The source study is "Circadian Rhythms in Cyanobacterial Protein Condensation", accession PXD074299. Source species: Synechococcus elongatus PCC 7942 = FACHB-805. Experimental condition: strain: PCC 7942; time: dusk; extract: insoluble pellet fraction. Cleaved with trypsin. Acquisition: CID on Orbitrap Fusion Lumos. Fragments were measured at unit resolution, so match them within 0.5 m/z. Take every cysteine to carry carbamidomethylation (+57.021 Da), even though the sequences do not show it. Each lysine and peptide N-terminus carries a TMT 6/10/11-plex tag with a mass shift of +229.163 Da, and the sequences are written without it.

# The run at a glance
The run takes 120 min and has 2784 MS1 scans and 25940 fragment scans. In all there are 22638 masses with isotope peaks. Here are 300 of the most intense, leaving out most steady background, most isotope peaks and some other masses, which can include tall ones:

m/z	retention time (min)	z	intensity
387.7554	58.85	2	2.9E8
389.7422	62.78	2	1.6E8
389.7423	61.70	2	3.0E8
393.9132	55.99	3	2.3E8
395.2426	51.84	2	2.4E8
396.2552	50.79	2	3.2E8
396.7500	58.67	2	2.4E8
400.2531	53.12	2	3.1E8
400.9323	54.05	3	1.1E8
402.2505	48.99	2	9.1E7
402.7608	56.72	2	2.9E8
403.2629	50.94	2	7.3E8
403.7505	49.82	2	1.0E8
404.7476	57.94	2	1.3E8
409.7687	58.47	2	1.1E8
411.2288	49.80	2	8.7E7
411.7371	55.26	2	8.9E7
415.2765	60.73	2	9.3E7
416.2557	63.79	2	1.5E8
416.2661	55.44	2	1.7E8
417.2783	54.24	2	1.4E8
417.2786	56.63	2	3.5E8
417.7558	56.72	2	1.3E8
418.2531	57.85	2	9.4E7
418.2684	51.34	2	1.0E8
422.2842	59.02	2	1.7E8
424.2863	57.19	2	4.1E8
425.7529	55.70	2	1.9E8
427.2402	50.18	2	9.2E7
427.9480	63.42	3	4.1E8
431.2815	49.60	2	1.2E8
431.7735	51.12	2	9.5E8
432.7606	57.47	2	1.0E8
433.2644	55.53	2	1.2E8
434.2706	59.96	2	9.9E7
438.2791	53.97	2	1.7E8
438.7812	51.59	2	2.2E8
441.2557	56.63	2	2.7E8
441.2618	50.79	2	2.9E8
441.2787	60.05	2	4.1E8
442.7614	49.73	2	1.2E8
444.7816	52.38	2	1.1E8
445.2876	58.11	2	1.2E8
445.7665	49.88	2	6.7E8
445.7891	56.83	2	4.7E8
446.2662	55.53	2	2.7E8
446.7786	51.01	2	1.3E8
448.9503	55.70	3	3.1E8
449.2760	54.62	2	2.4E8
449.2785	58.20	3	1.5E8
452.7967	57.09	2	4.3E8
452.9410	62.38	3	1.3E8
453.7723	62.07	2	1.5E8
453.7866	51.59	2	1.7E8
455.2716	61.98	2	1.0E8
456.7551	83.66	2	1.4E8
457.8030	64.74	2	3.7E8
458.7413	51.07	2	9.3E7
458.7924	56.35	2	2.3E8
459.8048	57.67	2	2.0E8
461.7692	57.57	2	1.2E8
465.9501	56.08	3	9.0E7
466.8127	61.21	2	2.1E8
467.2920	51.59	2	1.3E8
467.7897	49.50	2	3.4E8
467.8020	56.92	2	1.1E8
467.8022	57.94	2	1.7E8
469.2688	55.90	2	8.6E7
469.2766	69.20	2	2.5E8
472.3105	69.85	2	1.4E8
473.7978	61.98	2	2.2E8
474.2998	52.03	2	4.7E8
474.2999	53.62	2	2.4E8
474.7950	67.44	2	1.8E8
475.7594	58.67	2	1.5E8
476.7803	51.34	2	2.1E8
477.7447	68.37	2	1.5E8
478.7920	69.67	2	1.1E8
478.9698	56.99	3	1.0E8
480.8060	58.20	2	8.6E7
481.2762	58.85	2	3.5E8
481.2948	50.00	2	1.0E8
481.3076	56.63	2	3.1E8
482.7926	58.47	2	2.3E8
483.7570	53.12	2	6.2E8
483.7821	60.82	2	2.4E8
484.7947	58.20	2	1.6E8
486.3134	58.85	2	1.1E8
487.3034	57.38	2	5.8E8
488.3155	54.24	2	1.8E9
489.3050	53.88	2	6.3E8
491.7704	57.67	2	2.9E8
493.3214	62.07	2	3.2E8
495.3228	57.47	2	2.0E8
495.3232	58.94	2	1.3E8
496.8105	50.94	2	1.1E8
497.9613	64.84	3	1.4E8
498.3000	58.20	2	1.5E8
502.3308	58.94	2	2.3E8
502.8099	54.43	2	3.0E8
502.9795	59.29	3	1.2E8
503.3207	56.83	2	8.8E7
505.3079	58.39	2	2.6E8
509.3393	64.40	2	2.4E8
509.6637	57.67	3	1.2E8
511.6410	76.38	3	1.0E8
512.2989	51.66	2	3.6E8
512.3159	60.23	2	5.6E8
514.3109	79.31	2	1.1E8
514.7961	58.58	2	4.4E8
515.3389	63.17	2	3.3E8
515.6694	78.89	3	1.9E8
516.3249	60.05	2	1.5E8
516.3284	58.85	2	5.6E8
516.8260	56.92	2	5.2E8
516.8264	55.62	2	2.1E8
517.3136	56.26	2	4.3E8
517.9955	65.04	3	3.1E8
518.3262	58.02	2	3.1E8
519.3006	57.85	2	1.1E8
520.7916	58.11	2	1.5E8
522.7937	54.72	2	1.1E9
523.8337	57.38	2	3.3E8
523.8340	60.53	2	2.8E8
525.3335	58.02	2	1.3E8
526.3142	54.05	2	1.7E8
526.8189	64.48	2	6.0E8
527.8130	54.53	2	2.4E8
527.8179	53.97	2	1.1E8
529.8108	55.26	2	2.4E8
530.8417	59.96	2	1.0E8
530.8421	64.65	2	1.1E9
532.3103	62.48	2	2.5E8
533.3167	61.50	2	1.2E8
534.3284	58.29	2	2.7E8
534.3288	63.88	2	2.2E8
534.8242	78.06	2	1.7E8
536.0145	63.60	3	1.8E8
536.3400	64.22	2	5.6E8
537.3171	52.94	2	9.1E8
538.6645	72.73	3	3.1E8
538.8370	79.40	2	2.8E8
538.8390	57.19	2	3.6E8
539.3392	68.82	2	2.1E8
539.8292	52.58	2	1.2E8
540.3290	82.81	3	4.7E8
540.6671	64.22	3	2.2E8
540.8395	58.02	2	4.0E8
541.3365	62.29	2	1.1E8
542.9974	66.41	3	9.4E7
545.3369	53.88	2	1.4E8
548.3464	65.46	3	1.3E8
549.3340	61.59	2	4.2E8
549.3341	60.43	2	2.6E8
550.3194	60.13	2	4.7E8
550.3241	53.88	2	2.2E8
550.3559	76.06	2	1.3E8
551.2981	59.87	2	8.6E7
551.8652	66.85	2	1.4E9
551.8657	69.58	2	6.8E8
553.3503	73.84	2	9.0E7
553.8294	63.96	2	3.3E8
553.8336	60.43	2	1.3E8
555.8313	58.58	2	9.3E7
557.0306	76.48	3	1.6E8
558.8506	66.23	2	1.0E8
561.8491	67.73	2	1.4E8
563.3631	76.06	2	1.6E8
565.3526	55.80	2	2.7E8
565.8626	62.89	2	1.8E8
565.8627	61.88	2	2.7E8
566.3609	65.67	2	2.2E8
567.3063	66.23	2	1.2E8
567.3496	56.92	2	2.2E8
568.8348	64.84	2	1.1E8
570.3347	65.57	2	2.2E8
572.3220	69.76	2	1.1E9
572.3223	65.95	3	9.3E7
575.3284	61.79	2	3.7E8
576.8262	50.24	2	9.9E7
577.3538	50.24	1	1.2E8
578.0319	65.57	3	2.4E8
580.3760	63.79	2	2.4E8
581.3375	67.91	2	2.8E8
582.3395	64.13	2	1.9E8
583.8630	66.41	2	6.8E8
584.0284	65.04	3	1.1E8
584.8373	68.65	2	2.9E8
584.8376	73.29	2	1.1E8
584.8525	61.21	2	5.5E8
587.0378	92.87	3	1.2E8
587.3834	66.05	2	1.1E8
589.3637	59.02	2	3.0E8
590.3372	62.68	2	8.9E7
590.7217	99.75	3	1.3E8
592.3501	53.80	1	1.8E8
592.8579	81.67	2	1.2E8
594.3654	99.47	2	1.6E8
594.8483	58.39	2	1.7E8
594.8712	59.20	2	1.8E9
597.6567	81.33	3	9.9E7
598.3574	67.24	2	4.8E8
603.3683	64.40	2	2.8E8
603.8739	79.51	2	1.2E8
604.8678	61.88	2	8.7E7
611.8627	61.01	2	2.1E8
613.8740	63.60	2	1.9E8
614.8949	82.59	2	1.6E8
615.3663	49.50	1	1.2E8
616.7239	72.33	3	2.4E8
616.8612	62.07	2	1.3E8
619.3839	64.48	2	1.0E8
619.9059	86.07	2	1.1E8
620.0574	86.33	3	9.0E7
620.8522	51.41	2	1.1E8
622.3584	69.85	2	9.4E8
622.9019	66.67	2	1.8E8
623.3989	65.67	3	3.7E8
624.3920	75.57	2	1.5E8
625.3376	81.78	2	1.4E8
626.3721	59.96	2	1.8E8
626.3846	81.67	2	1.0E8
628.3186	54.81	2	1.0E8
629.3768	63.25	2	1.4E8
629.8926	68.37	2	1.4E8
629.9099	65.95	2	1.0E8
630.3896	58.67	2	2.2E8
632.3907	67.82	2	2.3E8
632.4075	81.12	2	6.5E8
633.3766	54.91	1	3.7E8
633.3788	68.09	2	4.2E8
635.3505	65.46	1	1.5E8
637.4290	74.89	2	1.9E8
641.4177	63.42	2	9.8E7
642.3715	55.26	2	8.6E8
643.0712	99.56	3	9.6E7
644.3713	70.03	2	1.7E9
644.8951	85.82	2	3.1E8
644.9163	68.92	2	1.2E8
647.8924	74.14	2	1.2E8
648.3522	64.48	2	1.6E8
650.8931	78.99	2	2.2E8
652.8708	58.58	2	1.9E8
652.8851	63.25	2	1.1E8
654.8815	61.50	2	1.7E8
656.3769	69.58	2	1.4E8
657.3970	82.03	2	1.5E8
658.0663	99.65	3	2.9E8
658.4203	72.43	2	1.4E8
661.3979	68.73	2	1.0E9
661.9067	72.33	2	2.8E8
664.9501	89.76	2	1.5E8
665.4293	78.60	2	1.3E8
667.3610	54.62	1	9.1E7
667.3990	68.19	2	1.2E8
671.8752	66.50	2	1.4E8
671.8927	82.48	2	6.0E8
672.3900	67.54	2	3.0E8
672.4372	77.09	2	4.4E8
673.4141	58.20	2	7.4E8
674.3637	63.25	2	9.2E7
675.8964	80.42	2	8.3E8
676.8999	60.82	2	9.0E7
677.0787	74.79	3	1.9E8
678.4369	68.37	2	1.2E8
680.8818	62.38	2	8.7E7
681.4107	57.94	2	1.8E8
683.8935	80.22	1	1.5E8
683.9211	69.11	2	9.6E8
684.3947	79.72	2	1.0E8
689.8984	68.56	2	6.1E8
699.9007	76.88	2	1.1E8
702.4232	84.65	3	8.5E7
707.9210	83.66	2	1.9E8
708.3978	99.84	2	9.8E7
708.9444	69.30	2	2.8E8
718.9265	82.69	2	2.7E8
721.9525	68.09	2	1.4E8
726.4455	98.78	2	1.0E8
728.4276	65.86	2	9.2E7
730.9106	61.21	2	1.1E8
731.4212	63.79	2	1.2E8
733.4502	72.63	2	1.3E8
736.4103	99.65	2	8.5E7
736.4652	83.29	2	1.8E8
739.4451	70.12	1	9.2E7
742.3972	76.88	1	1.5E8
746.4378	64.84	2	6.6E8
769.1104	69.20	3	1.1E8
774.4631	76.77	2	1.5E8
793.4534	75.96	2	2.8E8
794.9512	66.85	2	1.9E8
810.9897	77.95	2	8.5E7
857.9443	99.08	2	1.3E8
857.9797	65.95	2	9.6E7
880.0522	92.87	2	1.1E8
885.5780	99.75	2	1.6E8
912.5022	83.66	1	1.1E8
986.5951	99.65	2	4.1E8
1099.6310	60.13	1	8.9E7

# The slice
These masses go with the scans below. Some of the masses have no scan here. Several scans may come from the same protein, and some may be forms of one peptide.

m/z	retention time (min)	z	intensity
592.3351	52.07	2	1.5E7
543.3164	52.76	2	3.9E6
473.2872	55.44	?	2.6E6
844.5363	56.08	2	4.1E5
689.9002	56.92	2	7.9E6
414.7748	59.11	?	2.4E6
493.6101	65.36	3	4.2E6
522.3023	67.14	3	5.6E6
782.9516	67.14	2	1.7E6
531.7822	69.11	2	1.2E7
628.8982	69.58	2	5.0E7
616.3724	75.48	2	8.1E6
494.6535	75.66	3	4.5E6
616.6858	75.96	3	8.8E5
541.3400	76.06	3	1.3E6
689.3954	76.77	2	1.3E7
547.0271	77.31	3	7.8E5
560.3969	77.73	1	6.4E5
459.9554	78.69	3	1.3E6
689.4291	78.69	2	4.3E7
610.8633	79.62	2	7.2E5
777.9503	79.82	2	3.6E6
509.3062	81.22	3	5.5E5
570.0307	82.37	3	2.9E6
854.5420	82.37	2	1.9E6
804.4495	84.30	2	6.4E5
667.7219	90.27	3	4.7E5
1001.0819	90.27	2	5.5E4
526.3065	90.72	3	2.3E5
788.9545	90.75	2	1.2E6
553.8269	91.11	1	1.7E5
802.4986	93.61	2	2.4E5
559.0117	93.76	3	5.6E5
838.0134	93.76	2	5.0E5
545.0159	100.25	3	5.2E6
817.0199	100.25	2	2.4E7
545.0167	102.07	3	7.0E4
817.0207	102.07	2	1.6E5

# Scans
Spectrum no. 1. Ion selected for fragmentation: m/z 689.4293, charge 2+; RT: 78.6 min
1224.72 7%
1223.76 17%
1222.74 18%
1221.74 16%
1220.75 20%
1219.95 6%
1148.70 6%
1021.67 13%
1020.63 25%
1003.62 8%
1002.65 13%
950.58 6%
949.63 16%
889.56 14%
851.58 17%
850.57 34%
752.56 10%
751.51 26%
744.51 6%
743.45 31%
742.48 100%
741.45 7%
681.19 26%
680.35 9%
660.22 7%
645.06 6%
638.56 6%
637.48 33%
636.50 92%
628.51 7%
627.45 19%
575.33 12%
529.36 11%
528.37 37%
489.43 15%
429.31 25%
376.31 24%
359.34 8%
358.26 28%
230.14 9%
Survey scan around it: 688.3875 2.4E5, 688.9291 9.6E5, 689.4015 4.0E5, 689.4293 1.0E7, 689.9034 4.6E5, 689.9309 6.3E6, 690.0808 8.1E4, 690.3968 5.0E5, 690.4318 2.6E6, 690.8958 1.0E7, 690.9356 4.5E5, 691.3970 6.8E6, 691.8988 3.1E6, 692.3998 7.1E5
Top hit: QAVVDFLK [99%]
Labelled peaks: 376.31 is y_1, 489.43 is y_2, 636.50 is y_3, 751.51 is y_4, 850.57 is y_5, 949.63 is y_6, 1020.63 is y_7, 358.26 is b_1, 429.31 is b_2, 528.37 is b_3, 627.45 is b_4, 742.48 is b_5, 889.56 is b_6, 1002.65 is b_7, 680.35 is prec-H2O^2, 529.36 is b_3 M+1, 628.51 is b_4 M+1, 637.48 is y_3 M+1, 743.45 is b_5 M+1, 752.56 is y_4 M+1, 851.58 is y_5 M+1, 950.58 is y_6 M+1, 1021.67 is y_7 M+1

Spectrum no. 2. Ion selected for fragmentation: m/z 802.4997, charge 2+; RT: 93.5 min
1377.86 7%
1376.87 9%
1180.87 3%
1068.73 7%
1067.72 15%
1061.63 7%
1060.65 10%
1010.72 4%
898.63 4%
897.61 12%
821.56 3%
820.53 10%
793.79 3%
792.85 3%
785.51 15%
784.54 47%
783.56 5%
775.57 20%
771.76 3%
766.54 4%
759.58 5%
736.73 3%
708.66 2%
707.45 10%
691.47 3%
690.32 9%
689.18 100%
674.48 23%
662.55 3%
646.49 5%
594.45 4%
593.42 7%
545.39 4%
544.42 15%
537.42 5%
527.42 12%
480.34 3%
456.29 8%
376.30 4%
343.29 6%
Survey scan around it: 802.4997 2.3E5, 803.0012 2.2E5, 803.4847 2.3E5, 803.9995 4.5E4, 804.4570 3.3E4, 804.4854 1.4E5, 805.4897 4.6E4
Top hit: no reliable match

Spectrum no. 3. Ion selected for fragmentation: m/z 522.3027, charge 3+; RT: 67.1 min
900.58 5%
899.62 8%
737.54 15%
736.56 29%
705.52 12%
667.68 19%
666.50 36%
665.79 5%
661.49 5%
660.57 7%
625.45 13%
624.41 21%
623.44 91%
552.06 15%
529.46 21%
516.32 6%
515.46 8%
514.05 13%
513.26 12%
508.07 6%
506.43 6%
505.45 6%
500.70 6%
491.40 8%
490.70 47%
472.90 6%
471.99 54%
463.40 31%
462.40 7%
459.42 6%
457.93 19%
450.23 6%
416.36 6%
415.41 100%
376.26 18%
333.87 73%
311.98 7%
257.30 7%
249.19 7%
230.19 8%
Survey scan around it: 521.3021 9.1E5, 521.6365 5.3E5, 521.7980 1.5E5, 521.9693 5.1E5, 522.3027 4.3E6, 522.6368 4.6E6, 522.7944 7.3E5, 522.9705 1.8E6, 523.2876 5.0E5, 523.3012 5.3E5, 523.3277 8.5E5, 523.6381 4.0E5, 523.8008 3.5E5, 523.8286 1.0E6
Top hit: SLVHYICSK [99%]
Labelled peaks: 376.26 is y_1, 463.40 is y_2, 623.44 is y_3, 736.56 is y_4, 899.62 is y_5, 450.23 is y_5^2, 529.46 is b_3, 666.50 is b_4, 333.87 is b_4^2, 415.41 is b_5^2, 471.99 is b_6^2, 552.06 is b_7^2, 624.41 is y_3 M+1, 667.68 is b_4 M+1, 737.54 is y_4 M+1, 900.58 is y_5 M+1

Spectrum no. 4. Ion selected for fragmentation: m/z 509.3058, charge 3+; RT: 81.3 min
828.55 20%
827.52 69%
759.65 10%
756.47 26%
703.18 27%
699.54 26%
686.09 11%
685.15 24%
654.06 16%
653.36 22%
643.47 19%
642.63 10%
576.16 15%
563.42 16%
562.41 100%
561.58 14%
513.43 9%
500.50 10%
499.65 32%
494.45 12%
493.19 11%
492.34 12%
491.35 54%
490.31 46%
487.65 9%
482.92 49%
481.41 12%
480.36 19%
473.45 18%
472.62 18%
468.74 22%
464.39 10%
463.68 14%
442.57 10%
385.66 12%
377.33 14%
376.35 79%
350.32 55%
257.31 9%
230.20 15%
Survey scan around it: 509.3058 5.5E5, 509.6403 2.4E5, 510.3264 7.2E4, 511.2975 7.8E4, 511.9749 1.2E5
Top hit: VAGWLAHWK [99%]
Labelled peaks: 376.35 is y_1, 562.41 is y_2, 699.54 is y_3, 350.32 is y_3^2, 385.66 is y_4^2, 442.57 is y_5^2, 643.47 is b_4, 756.47 is b_5, 827.52 is b_6, 482.92 is b_7^2, 576.16 is b_8^2, 377.33 is y_1 M+1, 563.42 is y_2 M+1, 828.55 is b_6 M+1

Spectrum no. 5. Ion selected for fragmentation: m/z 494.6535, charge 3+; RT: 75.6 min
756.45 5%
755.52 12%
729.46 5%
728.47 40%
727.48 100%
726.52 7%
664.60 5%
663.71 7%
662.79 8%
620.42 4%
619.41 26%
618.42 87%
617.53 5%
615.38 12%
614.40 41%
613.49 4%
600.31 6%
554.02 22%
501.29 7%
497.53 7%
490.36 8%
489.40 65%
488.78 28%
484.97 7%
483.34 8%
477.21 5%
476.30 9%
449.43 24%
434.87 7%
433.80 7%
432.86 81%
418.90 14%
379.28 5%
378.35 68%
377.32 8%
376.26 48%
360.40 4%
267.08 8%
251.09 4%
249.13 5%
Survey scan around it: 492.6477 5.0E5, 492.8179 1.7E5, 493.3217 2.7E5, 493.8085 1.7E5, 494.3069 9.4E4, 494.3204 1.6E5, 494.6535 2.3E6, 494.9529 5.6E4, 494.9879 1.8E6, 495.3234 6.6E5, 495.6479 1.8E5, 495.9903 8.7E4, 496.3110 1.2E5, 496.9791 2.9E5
Top hit: ASLLLHELK [99%]
Labelled peaks: 376.26 is y_1, 489.40 is y_2, 618.42 is y_3, 755.52 is y_4, 378.35 is y_4^2, 501.29 is b_3, 614.40 is b_4, 727.48 is b_5, 432.86 is b_6^2, 497.53 is b_7^2, 554.02 is b_8^2, 483.34 is b_3-H2O, 377.32 is y_1 M+1, 490.36 is y_2 M+1, 615.38 is b_4 M+1, 619.41 is y_3 M+1, 728.47 is b_5 M+1, 756.45 is y_4 M+1

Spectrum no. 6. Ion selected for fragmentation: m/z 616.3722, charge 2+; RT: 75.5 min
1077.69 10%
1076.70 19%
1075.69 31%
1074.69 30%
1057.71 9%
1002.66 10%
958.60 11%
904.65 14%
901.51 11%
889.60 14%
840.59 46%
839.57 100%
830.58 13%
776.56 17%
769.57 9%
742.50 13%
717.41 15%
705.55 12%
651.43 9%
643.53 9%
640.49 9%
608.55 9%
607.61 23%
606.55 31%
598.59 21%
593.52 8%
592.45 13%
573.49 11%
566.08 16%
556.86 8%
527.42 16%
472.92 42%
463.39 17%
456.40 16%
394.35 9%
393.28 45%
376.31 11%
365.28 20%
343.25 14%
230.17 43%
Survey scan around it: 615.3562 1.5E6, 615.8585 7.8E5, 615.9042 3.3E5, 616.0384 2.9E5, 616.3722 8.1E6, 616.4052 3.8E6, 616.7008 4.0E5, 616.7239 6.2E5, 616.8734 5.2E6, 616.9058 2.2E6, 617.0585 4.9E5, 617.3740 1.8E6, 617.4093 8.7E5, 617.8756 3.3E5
Top hit: YPNLLAGVR [99%]
Labelled peaks: 742.50 is y_7, 839.57 is y_8, 393.28 is b_1, 717.41 is b_4, 830.58 is b_5, 901.51 is b_6, 958.60 is b_7, 1057.71 is b_8, 365.28 is a_1, 394.35 is b_1 M+1, 840.59 is y_8 M+1

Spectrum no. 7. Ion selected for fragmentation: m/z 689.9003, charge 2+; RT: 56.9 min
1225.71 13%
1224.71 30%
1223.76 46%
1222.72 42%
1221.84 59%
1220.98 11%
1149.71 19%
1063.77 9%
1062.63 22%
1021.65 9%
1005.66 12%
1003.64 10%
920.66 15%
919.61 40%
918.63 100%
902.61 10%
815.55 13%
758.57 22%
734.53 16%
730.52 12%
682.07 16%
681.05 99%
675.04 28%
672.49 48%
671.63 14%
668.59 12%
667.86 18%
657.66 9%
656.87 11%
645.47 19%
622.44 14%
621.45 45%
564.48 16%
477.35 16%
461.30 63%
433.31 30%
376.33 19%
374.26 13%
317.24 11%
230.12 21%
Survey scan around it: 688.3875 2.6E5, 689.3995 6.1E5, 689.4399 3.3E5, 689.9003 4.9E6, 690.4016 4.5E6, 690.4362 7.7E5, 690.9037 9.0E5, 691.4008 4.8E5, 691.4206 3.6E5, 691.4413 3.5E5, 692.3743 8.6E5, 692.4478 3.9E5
Top hit: SGSPSLGSTK [99%]
Labelled peaks: 376.33 is y_1, 477.35 is y_2, 564.48 is y_3, 621.45 is y_4, 734.53 is y_5, 918.63 is y_7, 1005.66 is y_8, 1062.63 is y_9, 317.24 is b_1, 374.26 is b_2, 461.30 is b_3, 645.47 is b_5, 758.57 is b_6, 815.55 is b_7, 902.61 is b_8, 1003.64 is b_9, 433.31 is a_3, 730.52 is a_6, 681.05 is prec-H2O^2, 622.44 is y_4 M+1, 919.61 is y_7 M+1, 1063.77 is y_9 M+1

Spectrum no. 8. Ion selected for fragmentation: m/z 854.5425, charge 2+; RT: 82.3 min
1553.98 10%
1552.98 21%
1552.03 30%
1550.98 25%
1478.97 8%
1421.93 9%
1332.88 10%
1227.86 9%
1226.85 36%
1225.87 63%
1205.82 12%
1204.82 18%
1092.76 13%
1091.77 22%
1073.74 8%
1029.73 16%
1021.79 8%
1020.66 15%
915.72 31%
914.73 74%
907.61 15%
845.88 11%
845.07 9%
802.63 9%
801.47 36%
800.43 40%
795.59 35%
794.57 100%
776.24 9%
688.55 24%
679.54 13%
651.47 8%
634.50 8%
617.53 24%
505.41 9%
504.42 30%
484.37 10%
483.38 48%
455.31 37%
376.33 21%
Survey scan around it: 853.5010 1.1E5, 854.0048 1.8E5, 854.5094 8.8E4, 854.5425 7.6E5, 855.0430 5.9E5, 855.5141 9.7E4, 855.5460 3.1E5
Top hit: GPVPVDILAIQK [99%]
Labelled peaks: 376.33 is y_1, 504.42 is y_2, 617.53 is y_3, 688.55 is y_4, 914.73 is y_6, 1029.73 is y_7, 1225.87 is y_9, 1421.93 is y_11, 483.38 is b_3, 679.54 is b_5, 794.57 is b_6, 907.61 is b_7, 1020.66 is b_8, 1091.77 is b_9, 1204.82 is b_10, 1332.88 is b_11, 1073.74 is b_9-H2O, 455.31 is a_3, 651.47 is a_5, 845.88 is prec-H2O^2, 484.37 is b_3 M+1, 505.41 is y_2 M+1, 795.59 is b_6 M+1, 915.72 is y_6 M+1, 1021.79 is b_8 M+1, 1092.76 is b_9 M+1, 1205.82 is b_10 M+1, 1226.85 is y_9 M+1

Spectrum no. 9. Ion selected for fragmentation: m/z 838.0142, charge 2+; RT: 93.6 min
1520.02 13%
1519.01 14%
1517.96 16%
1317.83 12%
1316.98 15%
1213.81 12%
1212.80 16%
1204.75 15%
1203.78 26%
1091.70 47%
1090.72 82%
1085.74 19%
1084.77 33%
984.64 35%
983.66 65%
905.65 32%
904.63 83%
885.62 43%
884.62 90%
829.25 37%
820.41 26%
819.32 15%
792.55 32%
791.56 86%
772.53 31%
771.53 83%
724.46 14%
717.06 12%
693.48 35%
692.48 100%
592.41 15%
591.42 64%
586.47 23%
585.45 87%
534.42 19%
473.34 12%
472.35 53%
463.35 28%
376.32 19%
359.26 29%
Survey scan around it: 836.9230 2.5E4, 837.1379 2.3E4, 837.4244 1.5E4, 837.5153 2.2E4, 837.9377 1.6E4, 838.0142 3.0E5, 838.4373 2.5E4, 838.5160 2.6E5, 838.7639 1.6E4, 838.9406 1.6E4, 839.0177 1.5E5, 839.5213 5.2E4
Top hit: ELLWLVTGASK [99%]
Labelled peaks: 376.32 is y_1, 463.35 is y_2, 534.42 is y_3, 591.42 is y_4, 692.48 is y_5, 791.56 is y_6, 904.63 is y_7, 1090.72 is y_8, 1203.78 is y_9, 1316.98 is y_10, 359.26 is b_1, 472.35 is b_2, 585.45 is b_3, 771.53 is b_4, 884.62 is b_5, 983.66 is b_6, 1084.77 is b_7, 1212.80 is b_9, 829.25 is prec-H2O^2, 473.34 is b_2 M+1, 586.47 is b_3 M+1, 592.41 is y_4 M+1, 693.48 is y_5 M+1, 772.53 is b_4 M+1, 792.55 is y_6 M+1, 885.62 is b_5 M+1, 905.65 is y_7 M+1, 984.64 is b_6 M+1, 1085.74 is b_7 M+1, 1091.70 is y_8 M+1, 1204.75 is y_9 M+1, 1213.81 is b_9 M+1, 1317.83 is y_10 M+1

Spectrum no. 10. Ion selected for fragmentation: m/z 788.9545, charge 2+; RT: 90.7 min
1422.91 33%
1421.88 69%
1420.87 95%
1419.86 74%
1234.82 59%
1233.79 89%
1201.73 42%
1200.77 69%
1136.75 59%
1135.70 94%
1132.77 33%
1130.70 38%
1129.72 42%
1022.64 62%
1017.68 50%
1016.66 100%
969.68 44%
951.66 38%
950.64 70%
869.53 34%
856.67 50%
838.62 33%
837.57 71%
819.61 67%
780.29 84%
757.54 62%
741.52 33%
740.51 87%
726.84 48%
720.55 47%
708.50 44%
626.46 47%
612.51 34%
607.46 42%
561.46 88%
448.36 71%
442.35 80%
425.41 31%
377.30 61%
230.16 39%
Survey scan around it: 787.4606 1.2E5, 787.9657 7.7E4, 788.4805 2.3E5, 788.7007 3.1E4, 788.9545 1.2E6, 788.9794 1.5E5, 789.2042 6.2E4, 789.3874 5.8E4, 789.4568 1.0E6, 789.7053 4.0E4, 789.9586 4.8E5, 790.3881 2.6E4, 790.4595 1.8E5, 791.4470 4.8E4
Top hit: FALFEQGLPLGR [99%]
Labelled peaks: 442.35 is y_4, 612.51 is y_6, 740.51 is y_7, 869.53 is y_8, 1016.66 is y_9, 1129.72 is y_10, 1200.77 is y_11, 377.30 is b_1, 448.36 is b_2, 561.46 is b_3, 708.50 is b_4, 837.57 is b_5, 1022.64 is b_7, 1135.70 is b_8, 819.61 is b_5-H2O, 780.29 is prec-H2O^2, 741.52 is y_7 M+1, 838.62 is b_5 M+1, 1017.68 is y_9 M+1, 1130.70 is y_10 M+1, 1136.75 is b_8 M+1, 1201.73 is y_11 M+1

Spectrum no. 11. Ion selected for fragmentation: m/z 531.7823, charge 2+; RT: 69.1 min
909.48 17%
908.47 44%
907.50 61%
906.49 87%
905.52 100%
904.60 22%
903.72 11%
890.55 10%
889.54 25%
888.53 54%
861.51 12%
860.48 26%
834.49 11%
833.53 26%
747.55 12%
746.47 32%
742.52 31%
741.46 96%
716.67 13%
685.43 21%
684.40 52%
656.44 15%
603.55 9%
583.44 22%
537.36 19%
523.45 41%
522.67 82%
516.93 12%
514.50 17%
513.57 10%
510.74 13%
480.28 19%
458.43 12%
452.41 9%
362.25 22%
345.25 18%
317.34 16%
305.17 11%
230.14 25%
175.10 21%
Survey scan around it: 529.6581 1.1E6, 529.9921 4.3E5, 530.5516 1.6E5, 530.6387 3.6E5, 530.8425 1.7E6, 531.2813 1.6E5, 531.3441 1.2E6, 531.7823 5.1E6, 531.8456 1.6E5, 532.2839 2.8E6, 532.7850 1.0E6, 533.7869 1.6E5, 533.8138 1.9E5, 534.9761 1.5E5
Top hit: SYGFGFR [99%]
Labelled peaks: 175.10 is y_1, 583.44 is y_5, 746.47 is y_6, 317.34 is b_1, 480.28 is b_2, 537.36 is b_3, 684.40 is b_4, 741.46 is b_5, 888.53 is b_6, 305.17 is y_2-NH3, 362.25 is y_3-NH3, 452.41 is a_2, 656.44 is a_4, 860.48 is a_6, 522.67 is prec-H2O^2, 685.43 is b_4 M+1, 742.52 is b_5 M+1, 747.55 is y_6 M+1, 889.54 is b_6 M+1

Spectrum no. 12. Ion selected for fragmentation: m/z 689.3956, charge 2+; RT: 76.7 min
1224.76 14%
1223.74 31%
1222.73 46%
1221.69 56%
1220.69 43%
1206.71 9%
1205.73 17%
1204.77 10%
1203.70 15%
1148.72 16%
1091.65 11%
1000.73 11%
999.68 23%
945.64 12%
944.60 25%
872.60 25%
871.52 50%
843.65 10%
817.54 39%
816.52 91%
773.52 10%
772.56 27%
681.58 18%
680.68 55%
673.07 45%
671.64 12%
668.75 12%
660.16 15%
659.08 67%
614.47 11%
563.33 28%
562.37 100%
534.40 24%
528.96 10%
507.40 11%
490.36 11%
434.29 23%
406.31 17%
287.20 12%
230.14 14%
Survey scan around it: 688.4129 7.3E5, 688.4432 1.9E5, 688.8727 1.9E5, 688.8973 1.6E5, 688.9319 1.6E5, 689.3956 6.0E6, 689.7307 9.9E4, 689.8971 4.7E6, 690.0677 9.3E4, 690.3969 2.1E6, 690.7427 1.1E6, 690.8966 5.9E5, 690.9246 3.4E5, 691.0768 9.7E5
Top hit: GFQPLVQGFR [99%]
Labelled peaks: 507.40 is y_4, 816.52 is y_7, 944.60 is y_8, 1091.65 is y_9, 287.20 is b_1, 434.29 is b_2, 562.37 is b_3, 772.56 is b_5, 871.52 is b_6, 999.68 is b_7, 1203.70 is b_9, 490.36 is y_4-NH3, 406.31 is a_2, 534.40 is a_3, 680.68 is prec-H2O^2, 563.33 is b_3 M+1, 773.52 is b_5 M+1, 817.54 is y_7 M+1, 872.60 is b_6 M+1, 945.64 is y_8 M+1, 1000.73 is b_7 M+1, 1204.77 is b_9 M+1

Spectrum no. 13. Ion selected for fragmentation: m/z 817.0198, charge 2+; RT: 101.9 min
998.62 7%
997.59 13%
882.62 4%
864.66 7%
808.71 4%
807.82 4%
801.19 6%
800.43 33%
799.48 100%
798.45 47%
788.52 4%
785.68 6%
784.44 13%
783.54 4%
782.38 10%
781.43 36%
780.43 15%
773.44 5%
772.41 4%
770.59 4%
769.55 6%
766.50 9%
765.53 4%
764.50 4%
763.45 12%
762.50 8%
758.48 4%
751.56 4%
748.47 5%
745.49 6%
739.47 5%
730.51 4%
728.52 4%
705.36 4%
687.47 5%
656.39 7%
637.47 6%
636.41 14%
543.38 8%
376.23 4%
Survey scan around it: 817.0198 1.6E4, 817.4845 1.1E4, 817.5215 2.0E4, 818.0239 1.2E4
Top hit: ALELILDFLK [90%]
Labelled peaks: 376.23 is y_1, 636.41 is y_3, 543.38 is b_3, 656.39 is b_4, 769.55 is b_5, 882.62 is b_6, 997.59 is b_7, 637.47 is y_3 M+1, 998.62 is b_7 M+1

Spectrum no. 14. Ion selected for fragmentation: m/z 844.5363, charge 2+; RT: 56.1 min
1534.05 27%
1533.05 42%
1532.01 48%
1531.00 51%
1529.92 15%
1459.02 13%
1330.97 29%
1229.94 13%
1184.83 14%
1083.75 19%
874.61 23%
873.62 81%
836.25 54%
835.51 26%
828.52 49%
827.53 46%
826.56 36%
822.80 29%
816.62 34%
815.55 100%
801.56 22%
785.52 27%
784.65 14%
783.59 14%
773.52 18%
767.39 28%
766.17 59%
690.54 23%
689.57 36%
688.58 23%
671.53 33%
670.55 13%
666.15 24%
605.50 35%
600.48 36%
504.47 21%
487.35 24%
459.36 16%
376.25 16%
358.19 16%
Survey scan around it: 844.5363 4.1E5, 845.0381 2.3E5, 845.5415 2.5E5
Top hit: QTGKPITGAK [99%]
Labelled peaks: 376.25 is y_1, 504.47 is y_3, 605.50 is y_4, 815.55 is y_6, 1229.94 is y_8, 1330.97 is y_9, 666.15 is y_9^2, 358.19 is b_1, 459.36 is b_2, 873.62 is b_4, 1083.75 is b_6, 1184.83 is b_7, 487.35 is y_3-NH3, 835.51 is prec-H2O^2, 816.62 is y_6 M+1, 874.61 is b_4 M+1

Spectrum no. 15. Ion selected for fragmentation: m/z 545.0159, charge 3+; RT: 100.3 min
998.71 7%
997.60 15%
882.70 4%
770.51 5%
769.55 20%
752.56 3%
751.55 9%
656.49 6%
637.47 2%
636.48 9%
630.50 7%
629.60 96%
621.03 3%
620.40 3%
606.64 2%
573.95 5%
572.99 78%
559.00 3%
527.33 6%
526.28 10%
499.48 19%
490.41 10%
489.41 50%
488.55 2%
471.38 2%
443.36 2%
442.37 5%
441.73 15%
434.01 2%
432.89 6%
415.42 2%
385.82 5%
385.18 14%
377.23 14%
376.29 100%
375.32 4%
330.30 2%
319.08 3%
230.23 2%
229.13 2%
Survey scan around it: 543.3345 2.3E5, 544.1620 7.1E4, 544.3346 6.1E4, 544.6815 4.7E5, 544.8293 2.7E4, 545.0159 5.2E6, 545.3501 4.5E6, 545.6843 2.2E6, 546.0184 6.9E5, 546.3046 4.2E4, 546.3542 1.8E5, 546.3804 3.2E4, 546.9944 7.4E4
Same neutral mass as scan 13, in a different charge state, but 2 min earlier. The peaks in common include scan 13's b_4, b_5, b_6, b_7, y_1 and y_3.
Top hit: ALELILDFLK [99%]
Labelled peaks: 376.29 is y_1, 489.41 is y_2, 636.48 is y_3, 751.55 is y_4, 656.49 is b_4, 769.55 is b_5, 385.18 is b_5^2, 882.70 is b_6, 441.73 is b_6^2, 997.60 is b_7, 499.48 is b_7^2, 572.99 is b_8^2, 629.60 is b_9^2, 471.38 is y_2-H2O, 620.40 is b_9-H2O^2, 377.23 is y_1 M+1, 490.41 is y_2 M+1, 637.47 is y_3 M+1, 752.56 is y_4 M+1, 770.51 is b_5 M+1, 998.71 is b_7 M+1

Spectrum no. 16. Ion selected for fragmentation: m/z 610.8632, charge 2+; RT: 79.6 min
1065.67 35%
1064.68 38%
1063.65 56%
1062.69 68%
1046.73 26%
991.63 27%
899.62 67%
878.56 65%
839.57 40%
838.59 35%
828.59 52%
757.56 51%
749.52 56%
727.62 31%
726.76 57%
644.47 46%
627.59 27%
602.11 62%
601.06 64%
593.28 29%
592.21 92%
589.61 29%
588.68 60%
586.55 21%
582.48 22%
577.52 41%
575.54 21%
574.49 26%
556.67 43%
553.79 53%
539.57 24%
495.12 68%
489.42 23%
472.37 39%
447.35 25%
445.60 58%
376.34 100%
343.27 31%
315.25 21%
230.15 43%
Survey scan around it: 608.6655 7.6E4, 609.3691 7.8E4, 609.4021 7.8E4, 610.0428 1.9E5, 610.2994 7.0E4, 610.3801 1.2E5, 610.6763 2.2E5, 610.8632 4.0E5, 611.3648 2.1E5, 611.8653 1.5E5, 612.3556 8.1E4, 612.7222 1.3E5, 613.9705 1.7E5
Top hit: LETAIAAFR [99%]
Labelled peaks: 577.52 is y_5, 749.52 is y_7, 878.56 is y_8, 343.27 is b_1, 472.37 is b_2, 644.47 is b_4, 757.56 is b_5, 828.59 is b_6, 899.62 is b_7, 1046.73 is b_8, 447.35 is y_4-NH3, 315.25 is a_1

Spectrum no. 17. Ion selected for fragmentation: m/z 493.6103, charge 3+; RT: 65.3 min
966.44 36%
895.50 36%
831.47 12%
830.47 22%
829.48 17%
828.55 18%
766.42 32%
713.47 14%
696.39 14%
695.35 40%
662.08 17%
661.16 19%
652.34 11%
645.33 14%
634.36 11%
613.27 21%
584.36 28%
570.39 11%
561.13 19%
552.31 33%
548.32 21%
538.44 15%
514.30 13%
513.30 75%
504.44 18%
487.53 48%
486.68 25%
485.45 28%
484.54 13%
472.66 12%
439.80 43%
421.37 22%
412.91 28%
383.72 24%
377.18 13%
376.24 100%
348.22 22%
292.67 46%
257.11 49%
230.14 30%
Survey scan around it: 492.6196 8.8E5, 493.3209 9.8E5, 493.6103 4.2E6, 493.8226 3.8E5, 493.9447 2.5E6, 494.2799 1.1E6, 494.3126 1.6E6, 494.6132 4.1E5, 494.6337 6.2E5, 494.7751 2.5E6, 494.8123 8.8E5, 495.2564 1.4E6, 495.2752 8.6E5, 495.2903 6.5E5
Top hit: FGNFAEAHK [99%]
Labelled peaks: 376.24 is y_1, 513.30 is y_2, 257.11 is y_2^2, 584.36 is y_3, 292.67 is y_3^2, 713.47 is y_4, 548.32 is b_3, 695.35 is b_4, 766.42 is b_5, 895.50 is b_6, 966.44 is b_7, 348.22 is b_4^2 or y_4-H2O^2, 383.72 is b_5^2 or y_5-H2O^2, 487.53 is prec-H2O^3, 514.30 is y_2 M+1, 696.39 is b_4 M+1

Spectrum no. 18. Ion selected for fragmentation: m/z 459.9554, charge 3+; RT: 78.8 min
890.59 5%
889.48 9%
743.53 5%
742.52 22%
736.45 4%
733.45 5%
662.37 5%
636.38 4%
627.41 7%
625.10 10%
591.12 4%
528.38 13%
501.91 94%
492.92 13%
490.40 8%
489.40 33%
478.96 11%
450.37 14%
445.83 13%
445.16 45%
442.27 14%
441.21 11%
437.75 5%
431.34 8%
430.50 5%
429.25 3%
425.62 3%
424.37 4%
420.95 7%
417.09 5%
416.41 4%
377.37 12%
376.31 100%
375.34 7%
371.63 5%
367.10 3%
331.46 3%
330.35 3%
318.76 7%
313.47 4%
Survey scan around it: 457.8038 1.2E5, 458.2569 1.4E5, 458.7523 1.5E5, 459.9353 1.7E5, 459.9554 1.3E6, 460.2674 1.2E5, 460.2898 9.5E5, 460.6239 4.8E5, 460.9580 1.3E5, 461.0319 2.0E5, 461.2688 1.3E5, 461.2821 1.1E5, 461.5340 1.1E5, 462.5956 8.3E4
Same neutral mass as scan 1, in a different charge state and at about the same time. The peaks in common include that scan's b_2, b_3, b_4, b_5, b_6, y_1, y_2 and y_3.
Top hit: QAVVDFLK [99%]
Labelled peaks: 376.31 is y_1, 489.40 is y_2, 636.38 is y_3, 318.76 is y_3^2, 429.25 is b_2, 528.38 is b_3, 627.41 is b_4, 742.52 is b_5, 889.48 is b_6, 445.16 is b_6^2, 501.91 is b_7^2, 733.45 is y_4-H2O, 492.92 is b_7-H2O^2, 330.35 is a_1, 377.37 is y_1 M+1, 490.40 is y_2 M+1, 743.53 is b_5 M+1, 890.59 is b_6 M+1

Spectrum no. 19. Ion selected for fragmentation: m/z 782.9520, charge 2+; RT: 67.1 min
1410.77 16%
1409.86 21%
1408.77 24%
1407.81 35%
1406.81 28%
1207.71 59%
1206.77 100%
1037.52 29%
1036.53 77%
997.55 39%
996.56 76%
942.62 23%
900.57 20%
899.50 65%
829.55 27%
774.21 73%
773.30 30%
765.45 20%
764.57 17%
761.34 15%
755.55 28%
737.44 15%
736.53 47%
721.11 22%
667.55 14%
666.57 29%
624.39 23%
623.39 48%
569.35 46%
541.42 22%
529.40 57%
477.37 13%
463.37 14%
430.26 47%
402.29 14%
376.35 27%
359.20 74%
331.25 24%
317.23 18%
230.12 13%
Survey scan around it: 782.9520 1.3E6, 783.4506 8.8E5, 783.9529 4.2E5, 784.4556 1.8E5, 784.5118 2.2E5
The same neutral mass as scan 3, in a different charge state and at about the same time. Shared peaks include that scan's b_3, b_4, y_1, y_2, y_3, y_4 and y_5.
Top hit: SLVHYICSK [99%]
Labelled peaks: 376.35 is y_1, 463.37 is y_2, 623.39 is y_3, 736.53 is y_4, 899.50 is y_5, 1036.53 is y_6, 317.23 is b_1, 430.26 is b_2, 529.40 is b_3, 666.57 is b_4, 829.55 is b_5, 942.62 is b_6, 402.29 is a_2, 774.21 is prec-H2O^2, 624.39 is y_3 M+1, 667.55 is b_4 M+1, 737.44 is y_4 M+1, 900.57 is y_5 M+1, 1037.52 is y_6 M+1

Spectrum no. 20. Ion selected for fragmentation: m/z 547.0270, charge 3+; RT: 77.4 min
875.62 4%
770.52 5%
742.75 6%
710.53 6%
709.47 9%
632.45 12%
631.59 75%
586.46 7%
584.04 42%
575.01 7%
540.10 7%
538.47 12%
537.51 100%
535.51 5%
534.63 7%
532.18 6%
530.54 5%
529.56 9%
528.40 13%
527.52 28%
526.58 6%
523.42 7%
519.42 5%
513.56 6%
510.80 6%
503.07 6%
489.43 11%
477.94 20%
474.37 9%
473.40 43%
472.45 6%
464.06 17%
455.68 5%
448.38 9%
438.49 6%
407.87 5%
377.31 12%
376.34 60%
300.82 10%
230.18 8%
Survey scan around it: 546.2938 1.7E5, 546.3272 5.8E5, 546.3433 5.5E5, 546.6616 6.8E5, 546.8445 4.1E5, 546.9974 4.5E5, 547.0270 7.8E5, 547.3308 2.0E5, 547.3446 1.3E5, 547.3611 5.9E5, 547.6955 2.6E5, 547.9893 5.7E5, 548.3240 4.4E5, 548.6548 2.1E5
Top hit: RVDILQVLPK [99%]
Labelled peaks: 376.34 is y_1, 473.40 is y_2, 586.46 is y_3, 464.06 is y_6^2, 300.82 is b_3^2, 477.94 is b_6^2, 527.52 is b_7^2, 584.04 is b_8^2, 377.31 is y_1 M+1, 474.37 is y_2 M+1

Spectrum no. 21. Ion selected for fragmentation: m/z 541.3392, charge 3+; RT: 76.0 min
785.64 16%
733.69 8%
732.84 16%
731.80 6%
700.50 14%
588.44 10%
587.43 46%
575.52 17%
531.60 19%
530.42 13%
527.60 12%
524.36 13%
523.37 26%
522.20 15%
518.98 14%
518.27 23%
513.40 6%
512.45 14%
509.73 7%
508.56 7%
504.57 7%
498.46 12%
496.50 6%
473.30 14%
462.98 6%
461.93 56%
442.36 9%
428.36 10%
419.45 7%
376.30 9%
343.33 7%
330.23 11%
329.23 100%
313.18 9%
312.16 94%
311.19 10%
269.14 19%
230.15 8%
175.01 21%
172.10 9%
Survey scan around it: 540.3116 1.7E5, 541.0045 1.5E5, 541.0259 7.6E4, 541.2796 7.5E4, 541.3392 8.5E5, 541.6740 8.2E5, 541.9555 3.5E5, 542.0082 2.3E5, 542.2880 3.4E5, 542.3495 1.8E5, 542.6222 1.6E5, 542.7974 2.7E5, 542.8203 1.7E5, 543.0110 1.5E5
Top hit: LTVLEHLGGPK [99%]
Labelled peaks: 376.30 is y_1, 473.30 is y_2, 530.42 is y_3, 587.43 is y_4, 700.50 is y_5, 419.45 is y_6^2, 343.33 is b_1, 785.64 is b_5, 461.93 is b_6^2, 518.27 is b_7^2, 575.52 is b_9^2, 512.45 is y_3-H2O, 588.44 is y_4 M+1

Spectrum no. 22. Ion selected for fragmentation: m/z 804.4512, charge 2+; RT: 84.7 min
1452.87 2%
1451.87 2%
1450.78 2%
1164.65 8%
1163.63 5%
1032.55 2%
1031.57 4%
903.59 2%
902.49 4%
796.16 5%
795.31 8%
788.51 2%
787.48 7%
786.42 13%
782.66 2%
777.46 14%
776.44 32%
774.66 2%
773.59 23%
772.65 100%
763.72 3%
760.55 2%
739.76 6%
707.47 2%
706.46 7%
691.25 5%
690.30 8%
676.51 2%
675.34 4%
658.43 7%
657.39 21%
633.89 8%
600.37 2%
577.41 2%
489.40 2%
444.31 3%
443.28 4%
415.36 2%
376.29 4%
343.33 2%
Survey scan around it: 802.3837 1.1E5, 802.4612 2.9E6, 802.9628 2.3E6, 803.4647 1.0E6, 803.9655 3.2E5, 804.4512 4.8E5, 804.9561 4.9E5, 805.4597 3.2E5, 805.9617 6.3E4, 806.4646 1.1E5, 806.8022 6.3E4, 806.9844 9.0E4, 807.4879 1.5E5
Top hit: TLCSKAENAR [25%]; TM[Oxidation]VPLYAELLGR [15%]
Different peptides fit this precursor.
Labelled peaks, assuming the first: 489.40 is y_4, 1164.65 is y_8, 1031.57 is b_5-NH3, 1032.55 is b_5-NH3 M+1

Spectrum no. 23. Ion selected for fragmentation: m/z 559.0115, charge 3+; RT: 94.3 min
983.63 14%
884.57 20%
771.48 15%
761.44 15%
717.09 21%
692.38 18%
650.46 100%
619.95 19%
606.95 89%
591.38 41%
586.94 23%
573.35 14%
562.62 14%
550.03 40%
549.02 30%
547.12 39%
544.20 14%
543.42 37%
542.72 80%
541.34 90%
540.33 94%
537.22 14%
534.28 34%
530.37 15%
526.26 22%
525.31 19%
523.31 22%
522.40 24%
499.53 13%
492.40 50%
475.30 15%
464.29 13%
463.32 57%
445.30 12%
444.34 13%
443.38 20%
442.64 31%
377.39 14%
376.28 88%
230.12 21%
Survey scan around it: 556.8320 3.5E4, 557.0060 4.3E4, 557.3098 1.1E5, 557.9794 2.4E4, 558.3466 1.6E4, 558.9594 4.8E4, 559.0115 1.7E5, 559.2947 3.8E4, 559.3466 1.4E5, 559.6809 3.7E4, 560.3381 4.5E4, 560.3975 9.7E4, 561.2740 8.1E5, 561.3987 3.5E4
Same neutral mass as scan 9, at another charge. The peaks in common include that scan's b_4, b_5, b_6, y_1, y_2, y_3, y_4 and y_5.
Top hit: ELLWLVTGASK [99%]
Labelled peaks: 376.28 is y_1, 463.32 is y_2, 534.28 is y_3, 591.38 is y_4, 692.38 is y_5, 771.48 is b_4, 884.57 is b_5, 442.64 is b_5^2, 983.63 is b_6, 492.40 is b_6^2, 542.72 is b_7^2, 606.95 is b_9^2, 650.46 is b_10^2, 573.35 is y_4-H2O, 377.39 is y_1 M+1, 464.29 is y_2 M+1

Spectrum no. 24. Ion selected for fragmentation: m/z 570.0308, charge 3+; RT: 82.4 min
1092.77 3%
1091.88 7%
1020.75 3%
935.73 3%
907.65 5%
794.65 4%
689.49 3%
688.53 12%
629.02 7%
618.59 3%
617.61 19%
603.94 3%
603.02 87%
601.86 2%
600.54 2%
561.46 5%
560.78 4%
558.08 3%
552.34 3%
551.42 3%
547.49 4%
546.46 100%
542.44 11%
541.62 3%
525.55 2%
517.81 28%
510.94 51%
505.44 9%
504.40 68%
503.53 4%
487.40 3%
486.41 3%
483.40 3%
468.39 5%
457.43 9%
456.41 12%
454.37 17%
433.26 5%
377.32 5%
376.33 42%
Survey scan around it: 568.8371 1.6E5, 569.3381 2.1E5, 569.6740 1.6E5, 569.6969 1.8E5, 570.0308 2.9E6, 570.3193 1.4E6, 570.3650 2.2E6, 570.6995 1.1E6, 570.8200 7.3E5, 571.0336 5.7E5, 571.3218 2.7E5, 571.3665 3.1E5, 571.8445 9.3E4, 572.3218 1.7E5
Same neutral mass as scan 8, at another charge and at about the same time. The peaks in common include that scan's b_6, b_7, b_8, b_9, y_1, y_2, y_3 and y_4.
Top hit: GPVPVDILAIQK [99%]
Labelled peaks: 376.33 is y_1, 504.40 is y_2, 617.61 is y_3, 688.53 is y_4, 483.40 is b_3, 794.65 is b_6, 907.65 is b_7, 454.37 is b_7^2, 1020.75 is b_8, 510.94 is b_8^2, 1091.88 is b_9, 546.46 is b_9^2, 603.02 is b_10^2, 486.41 is y_2-H2O, 600.54 is y_3-NH3, 377.32 is y_1 M+1, 505.44 is y_2 M+1, 618.59 is y_3 M+1, 689.49 is y_4 M+1, 1092.77 is b_9 M+1

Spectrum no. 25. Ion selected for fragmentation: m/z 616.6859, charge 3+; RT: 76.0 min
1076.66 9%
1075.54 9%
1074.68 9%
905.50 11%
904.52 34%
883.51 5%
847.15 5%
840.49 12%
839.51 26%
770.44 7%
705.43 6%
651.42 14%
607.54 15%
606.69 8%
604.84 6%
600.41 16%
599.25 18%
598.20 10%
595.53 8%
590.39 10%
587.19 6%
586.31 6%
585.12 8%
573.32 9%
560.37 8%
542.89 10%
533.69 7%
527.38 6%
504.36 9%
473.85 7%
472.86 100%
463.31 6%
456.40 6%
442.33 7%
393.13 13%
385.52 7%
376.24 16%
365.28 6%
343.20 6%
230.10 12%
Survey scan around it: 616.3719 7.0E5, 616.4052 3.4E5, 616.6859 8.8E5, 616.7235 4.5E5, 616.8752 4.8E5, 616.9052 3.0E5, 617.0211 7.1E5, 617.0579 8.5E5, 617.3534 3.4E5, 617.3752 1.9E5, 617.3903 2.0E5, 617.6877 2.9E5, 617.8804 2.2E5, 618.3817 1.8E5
Top hit: GGGLQGALNSLM[Oxidation]QK [90%]
Labelled peaks: 376.24 is y_1, 504.36 is y_2, 651.42 is y_3, 770.44 is b_7, 883.51 is b_8, 442.33 is b_8^2, 542.89 is b_10^2, 599.25 is b_11^2, 590.39 is b_11-H2O^2

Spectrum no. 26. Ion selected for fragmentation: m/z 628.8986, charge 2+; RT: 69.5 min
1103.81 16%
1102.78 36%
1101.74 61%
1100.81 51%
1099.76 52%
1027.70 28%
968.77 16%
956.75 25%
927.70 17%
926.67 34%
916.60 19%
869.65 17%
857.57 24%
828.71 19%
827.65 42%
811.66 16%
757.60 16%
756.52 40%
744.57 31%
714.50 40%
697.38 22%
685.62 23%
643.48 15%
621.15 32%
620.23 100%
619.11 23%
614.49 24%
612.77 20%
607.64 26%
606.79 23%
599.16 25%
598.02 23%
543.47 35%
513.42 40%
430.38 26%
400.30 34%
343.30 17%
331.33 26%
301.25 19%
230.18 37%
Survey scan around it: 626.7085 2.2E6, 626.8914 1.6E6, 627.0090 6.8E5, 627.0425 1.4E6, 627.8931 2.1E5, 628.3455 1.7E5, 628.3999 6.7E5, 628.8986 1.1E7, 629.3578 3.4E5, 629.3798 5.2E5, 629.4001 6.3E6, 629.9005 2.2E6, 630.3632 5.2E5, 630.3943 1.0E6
Top hit: TVIAAALVNR [99%]
Labelled peaks: 643.48 is y_6, 714.50 is y_7, 827.65 is y_8, 926.67 is y_9, 331.33 is b_1, 430.38 is b_2, 543.47 is b_3, 614.49 is b_4, 685.62 is b_5, 756.52 is b_6, 869.65 is b_7, 968.77 is b_8, 620.23 is prec-H2O^2, 757.60 is b_6 M+1, 828.71 is y_8 M+1, 927.70 is y_9 M+1

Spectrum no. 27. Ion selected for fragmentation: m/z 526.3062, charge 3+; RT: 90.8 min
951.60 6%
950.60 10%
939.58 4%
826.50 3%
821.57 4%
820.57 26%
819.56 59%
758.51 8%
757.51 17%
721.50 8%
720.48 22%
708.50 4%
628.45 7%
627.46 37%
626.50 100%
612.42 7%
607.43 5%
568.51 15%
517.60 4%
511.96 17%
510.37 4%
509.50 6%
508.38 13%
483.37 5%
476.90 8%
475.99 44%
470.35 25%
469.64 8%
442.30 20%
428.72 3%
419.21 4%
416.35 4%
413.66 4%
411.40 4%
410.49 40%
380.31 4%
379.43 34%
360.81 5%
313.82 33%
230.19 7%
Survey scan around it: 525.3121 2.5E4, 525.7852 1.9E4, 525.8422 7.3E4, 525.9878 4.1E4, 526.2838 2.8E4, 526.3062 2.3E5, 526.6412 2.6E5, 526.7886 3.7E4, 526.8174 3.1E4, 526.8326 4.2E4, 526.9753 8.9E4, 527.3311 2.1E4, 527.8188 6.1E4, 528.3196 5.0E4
The same neutral mass as scan 10, at another charge and at about the same time. Shared peaks include scan 10's b_4, y_4 and y_6.
Top hit: FALFEQGLPLGR [90%]
Labelled peaks: 442.30 is y_4, 612.42 is y_6, 708.50 is b_4, 483.37 is b_6^2, 511.96 is b_7^2, 568.51 is b_8^2, 819.56 is b_5-H2O, 820.57 is b_5-H2O M+1

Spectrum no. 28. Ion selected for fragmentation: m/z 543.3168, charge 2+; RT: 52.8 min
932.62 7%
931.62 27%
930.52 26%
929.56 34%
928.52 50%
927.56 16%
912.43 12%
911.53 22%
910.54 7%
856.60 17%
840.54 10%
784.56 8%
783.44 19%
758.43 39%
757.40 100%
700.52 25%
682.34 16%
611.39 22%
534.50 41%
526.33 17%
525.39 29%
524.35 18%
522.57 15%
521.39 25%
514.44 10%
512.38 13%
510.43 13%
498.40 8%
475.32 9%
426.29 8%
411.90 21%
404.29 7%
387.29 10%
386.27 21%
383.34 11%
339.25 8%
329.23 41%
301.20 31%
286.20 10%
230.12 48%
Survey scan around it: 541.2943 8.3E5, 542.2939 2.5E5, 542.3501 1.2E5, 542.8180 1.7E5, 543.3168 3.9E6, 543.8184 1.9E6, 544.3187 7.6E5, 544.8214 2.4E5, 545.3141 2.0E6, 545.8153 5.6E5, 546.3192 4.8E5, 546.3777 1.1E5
Top hit: VGPQATGAR [99%]
Labelled peaks: 404.29 is y_4, 475.32 is y_5, 700.52 is y_7, 757.40 is y_8, 329.23 is b_1, 386.27 is b_2, 611.39 is b_4, 783.44 is b_6, 840.54 is b_7, 911.53 is b_8, 286.20 is y_3-NH3, 301.20 is a_1, 682.34 is b_5 or y_7-H2O, 534.50 is prec-H2O^2, 758.43 is y_8 M+1, 784.56 is b_6 M+1, 912.43 is b_8 M+1

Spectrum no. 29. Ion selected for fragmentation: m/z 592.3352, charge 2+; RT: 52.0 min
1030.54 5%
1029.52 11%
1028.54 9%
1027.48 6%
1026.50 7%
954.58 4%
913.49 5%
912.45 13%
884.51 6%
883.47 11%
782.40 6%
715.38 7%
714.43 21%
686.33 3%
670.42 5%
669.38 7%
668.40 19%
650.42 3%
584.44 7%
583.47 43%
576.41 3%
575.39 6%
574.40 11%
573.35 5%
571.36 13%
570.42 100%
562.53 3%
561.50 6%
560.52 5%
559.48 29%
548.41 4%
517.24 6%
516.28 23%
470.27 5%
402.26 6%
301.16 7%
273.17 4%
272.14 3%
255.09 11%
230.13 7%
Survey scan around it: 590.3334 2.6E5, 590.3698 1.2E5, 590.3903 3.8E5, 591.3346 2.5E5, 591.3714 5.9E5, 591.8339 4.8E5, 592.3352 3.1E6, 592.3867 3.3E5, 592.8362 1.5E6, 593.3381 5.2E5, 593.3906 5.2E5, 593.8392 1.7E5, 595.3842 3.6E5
Top hit: ATNPTPTPR [99%]
Labelled peaks: 272.14 is y_2, 470.27 is y_4, 571.36 is y_5, 668.40 is y_6, 782.40 is y_7, 883.47 is y_8, 301.16 is b_1, 402.26 is b_2, 516.28 is b_3, 714.43 is b_5, 912.45 is b_7, 255.09 is y_2-NH3, 650.42 is y_6-H2O, 273.17 is a_1, 583.47 is prec-H2O^2, 517.24 is b_3 M+1, 669.38 is y_6 M+1, 715.38 is b_5 M+1, 913.49 is b_7 M+1

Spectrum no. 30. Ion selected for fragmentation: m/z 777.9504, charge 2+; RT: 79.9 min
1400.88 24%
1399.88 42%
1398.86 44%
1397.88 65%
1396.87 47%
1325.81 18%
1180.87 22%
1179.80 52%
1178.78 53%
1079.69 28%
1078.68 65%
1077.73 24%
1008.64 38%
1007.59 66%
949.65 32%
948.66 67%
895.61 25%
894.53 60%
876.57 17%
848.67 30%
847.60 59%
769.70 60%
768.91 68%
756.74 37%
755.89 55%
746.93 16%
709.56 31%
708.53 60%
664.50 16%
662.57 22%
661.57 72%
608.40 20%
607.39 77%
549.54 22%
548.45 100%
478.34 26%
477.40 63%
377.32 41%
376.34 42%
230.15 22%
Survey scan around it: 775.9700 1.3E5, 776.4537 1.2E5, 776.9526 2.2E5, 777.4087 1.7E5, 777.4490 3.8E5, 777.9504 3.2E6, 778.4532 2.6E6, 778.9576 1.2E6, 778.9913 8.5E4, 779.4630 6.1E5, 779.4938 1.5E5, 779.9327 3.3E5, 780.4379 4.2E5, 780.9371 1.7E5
Top hit: FTETWLATK [99%]
Labelled peaks: 376.34 is y_1, 477.40 is y_2, 548.45 is y_3, 661.57 is y_4, 847.60 is y_5, 948.66 is y_6, 1077.73 is y_7, 1178.78 is y_8, 478.34 is b_2, 607.39 is b_3, 708.53 is b_4, 894.53 is b_5, 1007.59 is b_6, 1078.68 is b_7, 876.57 is b_5-H2O, 768.91 is prec-H2O^2, 549.54 is y_3 M+1, 608.40 is b_3 M+1, 662.57 is y_4 M+1, 709.56 is b_4 M+1, 848.67 is y_5 M+1, 895.61 is b_5 M+1, 949.65 is y_6 M+1, 1008.64 is b_6 M+1, 1079.69 is b_7 M+1

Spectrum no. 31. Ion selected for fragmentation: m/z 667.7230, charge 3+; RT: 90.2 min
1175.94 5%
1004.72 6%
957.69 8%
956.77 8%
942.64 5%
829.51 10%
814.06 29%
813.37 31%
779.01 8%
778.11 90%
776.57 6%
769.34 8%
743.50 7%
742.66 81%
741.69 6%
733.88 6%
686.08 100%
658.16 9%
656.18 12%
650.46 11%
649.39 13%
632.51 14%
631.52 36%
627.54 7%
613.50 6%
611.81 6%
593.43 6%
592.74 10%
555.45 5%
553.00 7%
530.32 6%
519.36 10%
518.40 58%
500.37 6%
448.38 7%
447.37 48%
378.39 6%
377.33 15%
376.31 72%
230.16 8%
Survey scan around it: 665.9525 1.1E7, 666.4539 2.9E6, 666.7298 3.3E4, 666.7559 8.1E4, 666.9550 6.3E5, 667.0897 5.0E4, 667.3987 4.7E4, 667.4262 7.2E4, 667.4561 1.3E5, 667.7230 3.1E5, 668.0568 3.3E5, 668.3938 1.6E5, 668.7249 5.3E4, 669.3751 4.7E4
Top hit: AQAETVLQNWLAAK [99%]
Labelled peaks: 376.31 is y_1, 447.37 is y_2, 518.40 is y_3, 631.52 is y_4, 530.32 is y_7^2, 829.51 is b_6, 942.64 is b_7, 592.74 is b_9^2, 686.08 is b_10^2, 742.66 is b_11^2, 778.11 is b_12^2, 813.37 is b_13^2, 613.50 is y_4-H2O, 627.54 is y_9-H2O^2, 377.33 is y_1 M+1, 448.38 is y_2 M+1, 519.36 is y_3 M+1, 632.51 is y_4 M+1

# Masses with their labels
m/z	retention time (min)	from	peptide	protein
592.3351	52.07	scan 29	ATNPTPTPR	Tic22-like (Q31M27)
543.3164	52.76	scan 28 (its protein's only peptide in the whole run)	VGPQATGAR	Iron-regulated ABC transporter membrane component SufB (Q31MF4) (rests on one peptide)
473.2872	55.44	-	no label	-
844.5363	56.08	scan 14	QTGKPITGAK	Antitoxin SocA-like Panacea domain-containing protein (Q31Q75)
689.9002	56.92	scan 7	SGSPSLGSTK	Antitoxin SocA-like Panacea domain-containing protein (Q31Q75)
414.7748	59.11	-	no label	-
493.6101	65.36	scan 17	FGNFAEAHK	Uncharacterized protein (Q31NE2)
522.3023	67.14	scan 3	SLVHYICSK	Antitoxin SocA-like Panacea domain-containing protein (Q31Q75)
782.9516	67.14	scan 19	SLVHYICSK	Antitoxin SocA-like Panacea domain-containing protein (Q31Q75)
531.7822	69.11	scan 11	SYGFGFR	Antitoxin SocA-like Panacea domain-containing protein (Q31Q75)
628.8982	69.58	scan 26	TVIAAALVNR	comB
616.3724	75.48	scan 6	YPNLLAGVR	argD
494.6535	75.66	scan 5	ASLLLHELK	Cell division protein Ftn2 (Q93AK0)
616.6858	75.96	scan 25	GGGLQGALNSLM[Oxidation]QK	ATP-binding protein (Q31K39)
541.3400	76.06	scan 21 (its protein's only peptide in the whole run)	LTVLEHLGGPK	Precorrin-6Y C5,15-methyltransferase (Decarboxylating) (Q31M39) (rests on one peptide)
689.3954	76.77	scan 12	GFQPLVQGFR	argD
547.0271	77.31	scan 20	RVDILQVLPK	comB
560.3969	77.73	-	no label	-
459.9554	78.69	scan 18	QAVVDFLK	comB
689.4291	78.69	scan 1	QAVVDFLK	comB
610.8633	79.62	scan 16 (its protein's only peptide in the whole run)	LETAIAAFR	DUF4349 domain-containing protein (Q31KZ8) (rests on one peptide)
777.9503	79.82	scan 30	FTETWLATK	Cell division protein Ftn2 (Q93AK0)
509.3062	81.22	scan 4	VAGWLAHWK	Citrate synthase (Q31QM5)
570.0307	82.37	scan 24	GPVPVDILAIQK	Antitoxin SocA-like Panacea domain-containing protein (Q31Q75)
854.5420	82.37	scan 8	GPVPVDILAIQK	Antitoxin SocA-like Panacea domain-containing protein (Q31Q75)
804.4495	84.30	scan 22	TLCSKAENAR (only a guess)	-
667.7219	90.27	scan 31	AQAETVLQNWLAAK	Cell division protein Ftn2 (Q93AK0)
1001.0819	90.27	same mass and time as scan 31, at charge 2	AQAETVLQNWLAAK	Cell division protein Ftn2 (Q93AK0)
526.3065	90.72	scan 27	FALFEQGLPLGR	ATP-binding protein (Q31K39)
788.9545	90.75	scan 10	FALFEQGLPLGR	ATP-binding protein (Q31K39)
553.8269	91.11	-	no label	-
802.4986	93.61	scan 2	no label	-
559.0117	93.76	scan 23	ELLWLVTGASK	Glucosamine-6-phosphate isomerase 2 (Q31P86)
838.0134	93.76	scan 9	ELLWLVTGASK	Glucosamine-6-phosphate isomerase 2 (Q31P86)
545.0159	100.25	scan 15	ALELILDFLK	Tic22-like (Q31M27)
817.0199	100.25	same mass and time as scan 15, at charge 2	ALELILDFLK	Tic22-like (Q31M27)
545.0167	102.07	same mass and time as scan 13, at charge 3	ALELILDFLK	Tic22-like (Q31M27)
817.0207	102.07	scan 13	ALELILDFLK	Tic22-like (Q31M27)

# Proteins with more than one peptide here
- Scans 1, 18, 20 and 26: 3 peptides of Probable 2-phosphosulfolactate phosphatase (comB, Q31K00). These scans cover residues 127-144 and 229-238 of its 261 residues.
- Scans 3, 7, 8, 11, 14, 19 and 24: 5 peptides of Antitoxin SocA-like Panacea domain-containing protein (Synpcc7942_0762, Q31Q75). These scans cover residues 11-19, 21-30, 45-54, 61-72 and 87-93 of its 183 residues.
- Scans 5, 30 and 31: 3 peptides of Cell division protein Ftn2 (Synpcc7942_1943, Q93AK0). These scans cover residues 292-300, 354-362 and 510-523 of its 631 residues.
- Scans 6 and 12: 2 peptides of Acetylornithine aminotransferase (argD, Q31PP6). These scans cover residues 170-179 and 344-352 of its 422 residues.
- Scans 10, 25 and 27: 2 peptides of ATP-binding protein (Synpcc7942_2550, Q31K39). These scans cover residues 6-17 and 318-331 of its 357 residues.
- Scans 13, 15 and 29: 2 peptides of Tic22-like (Synpcc7942_1862, Q31M27). These scans cover residues 110-119 and 296-304 of its 307 residues.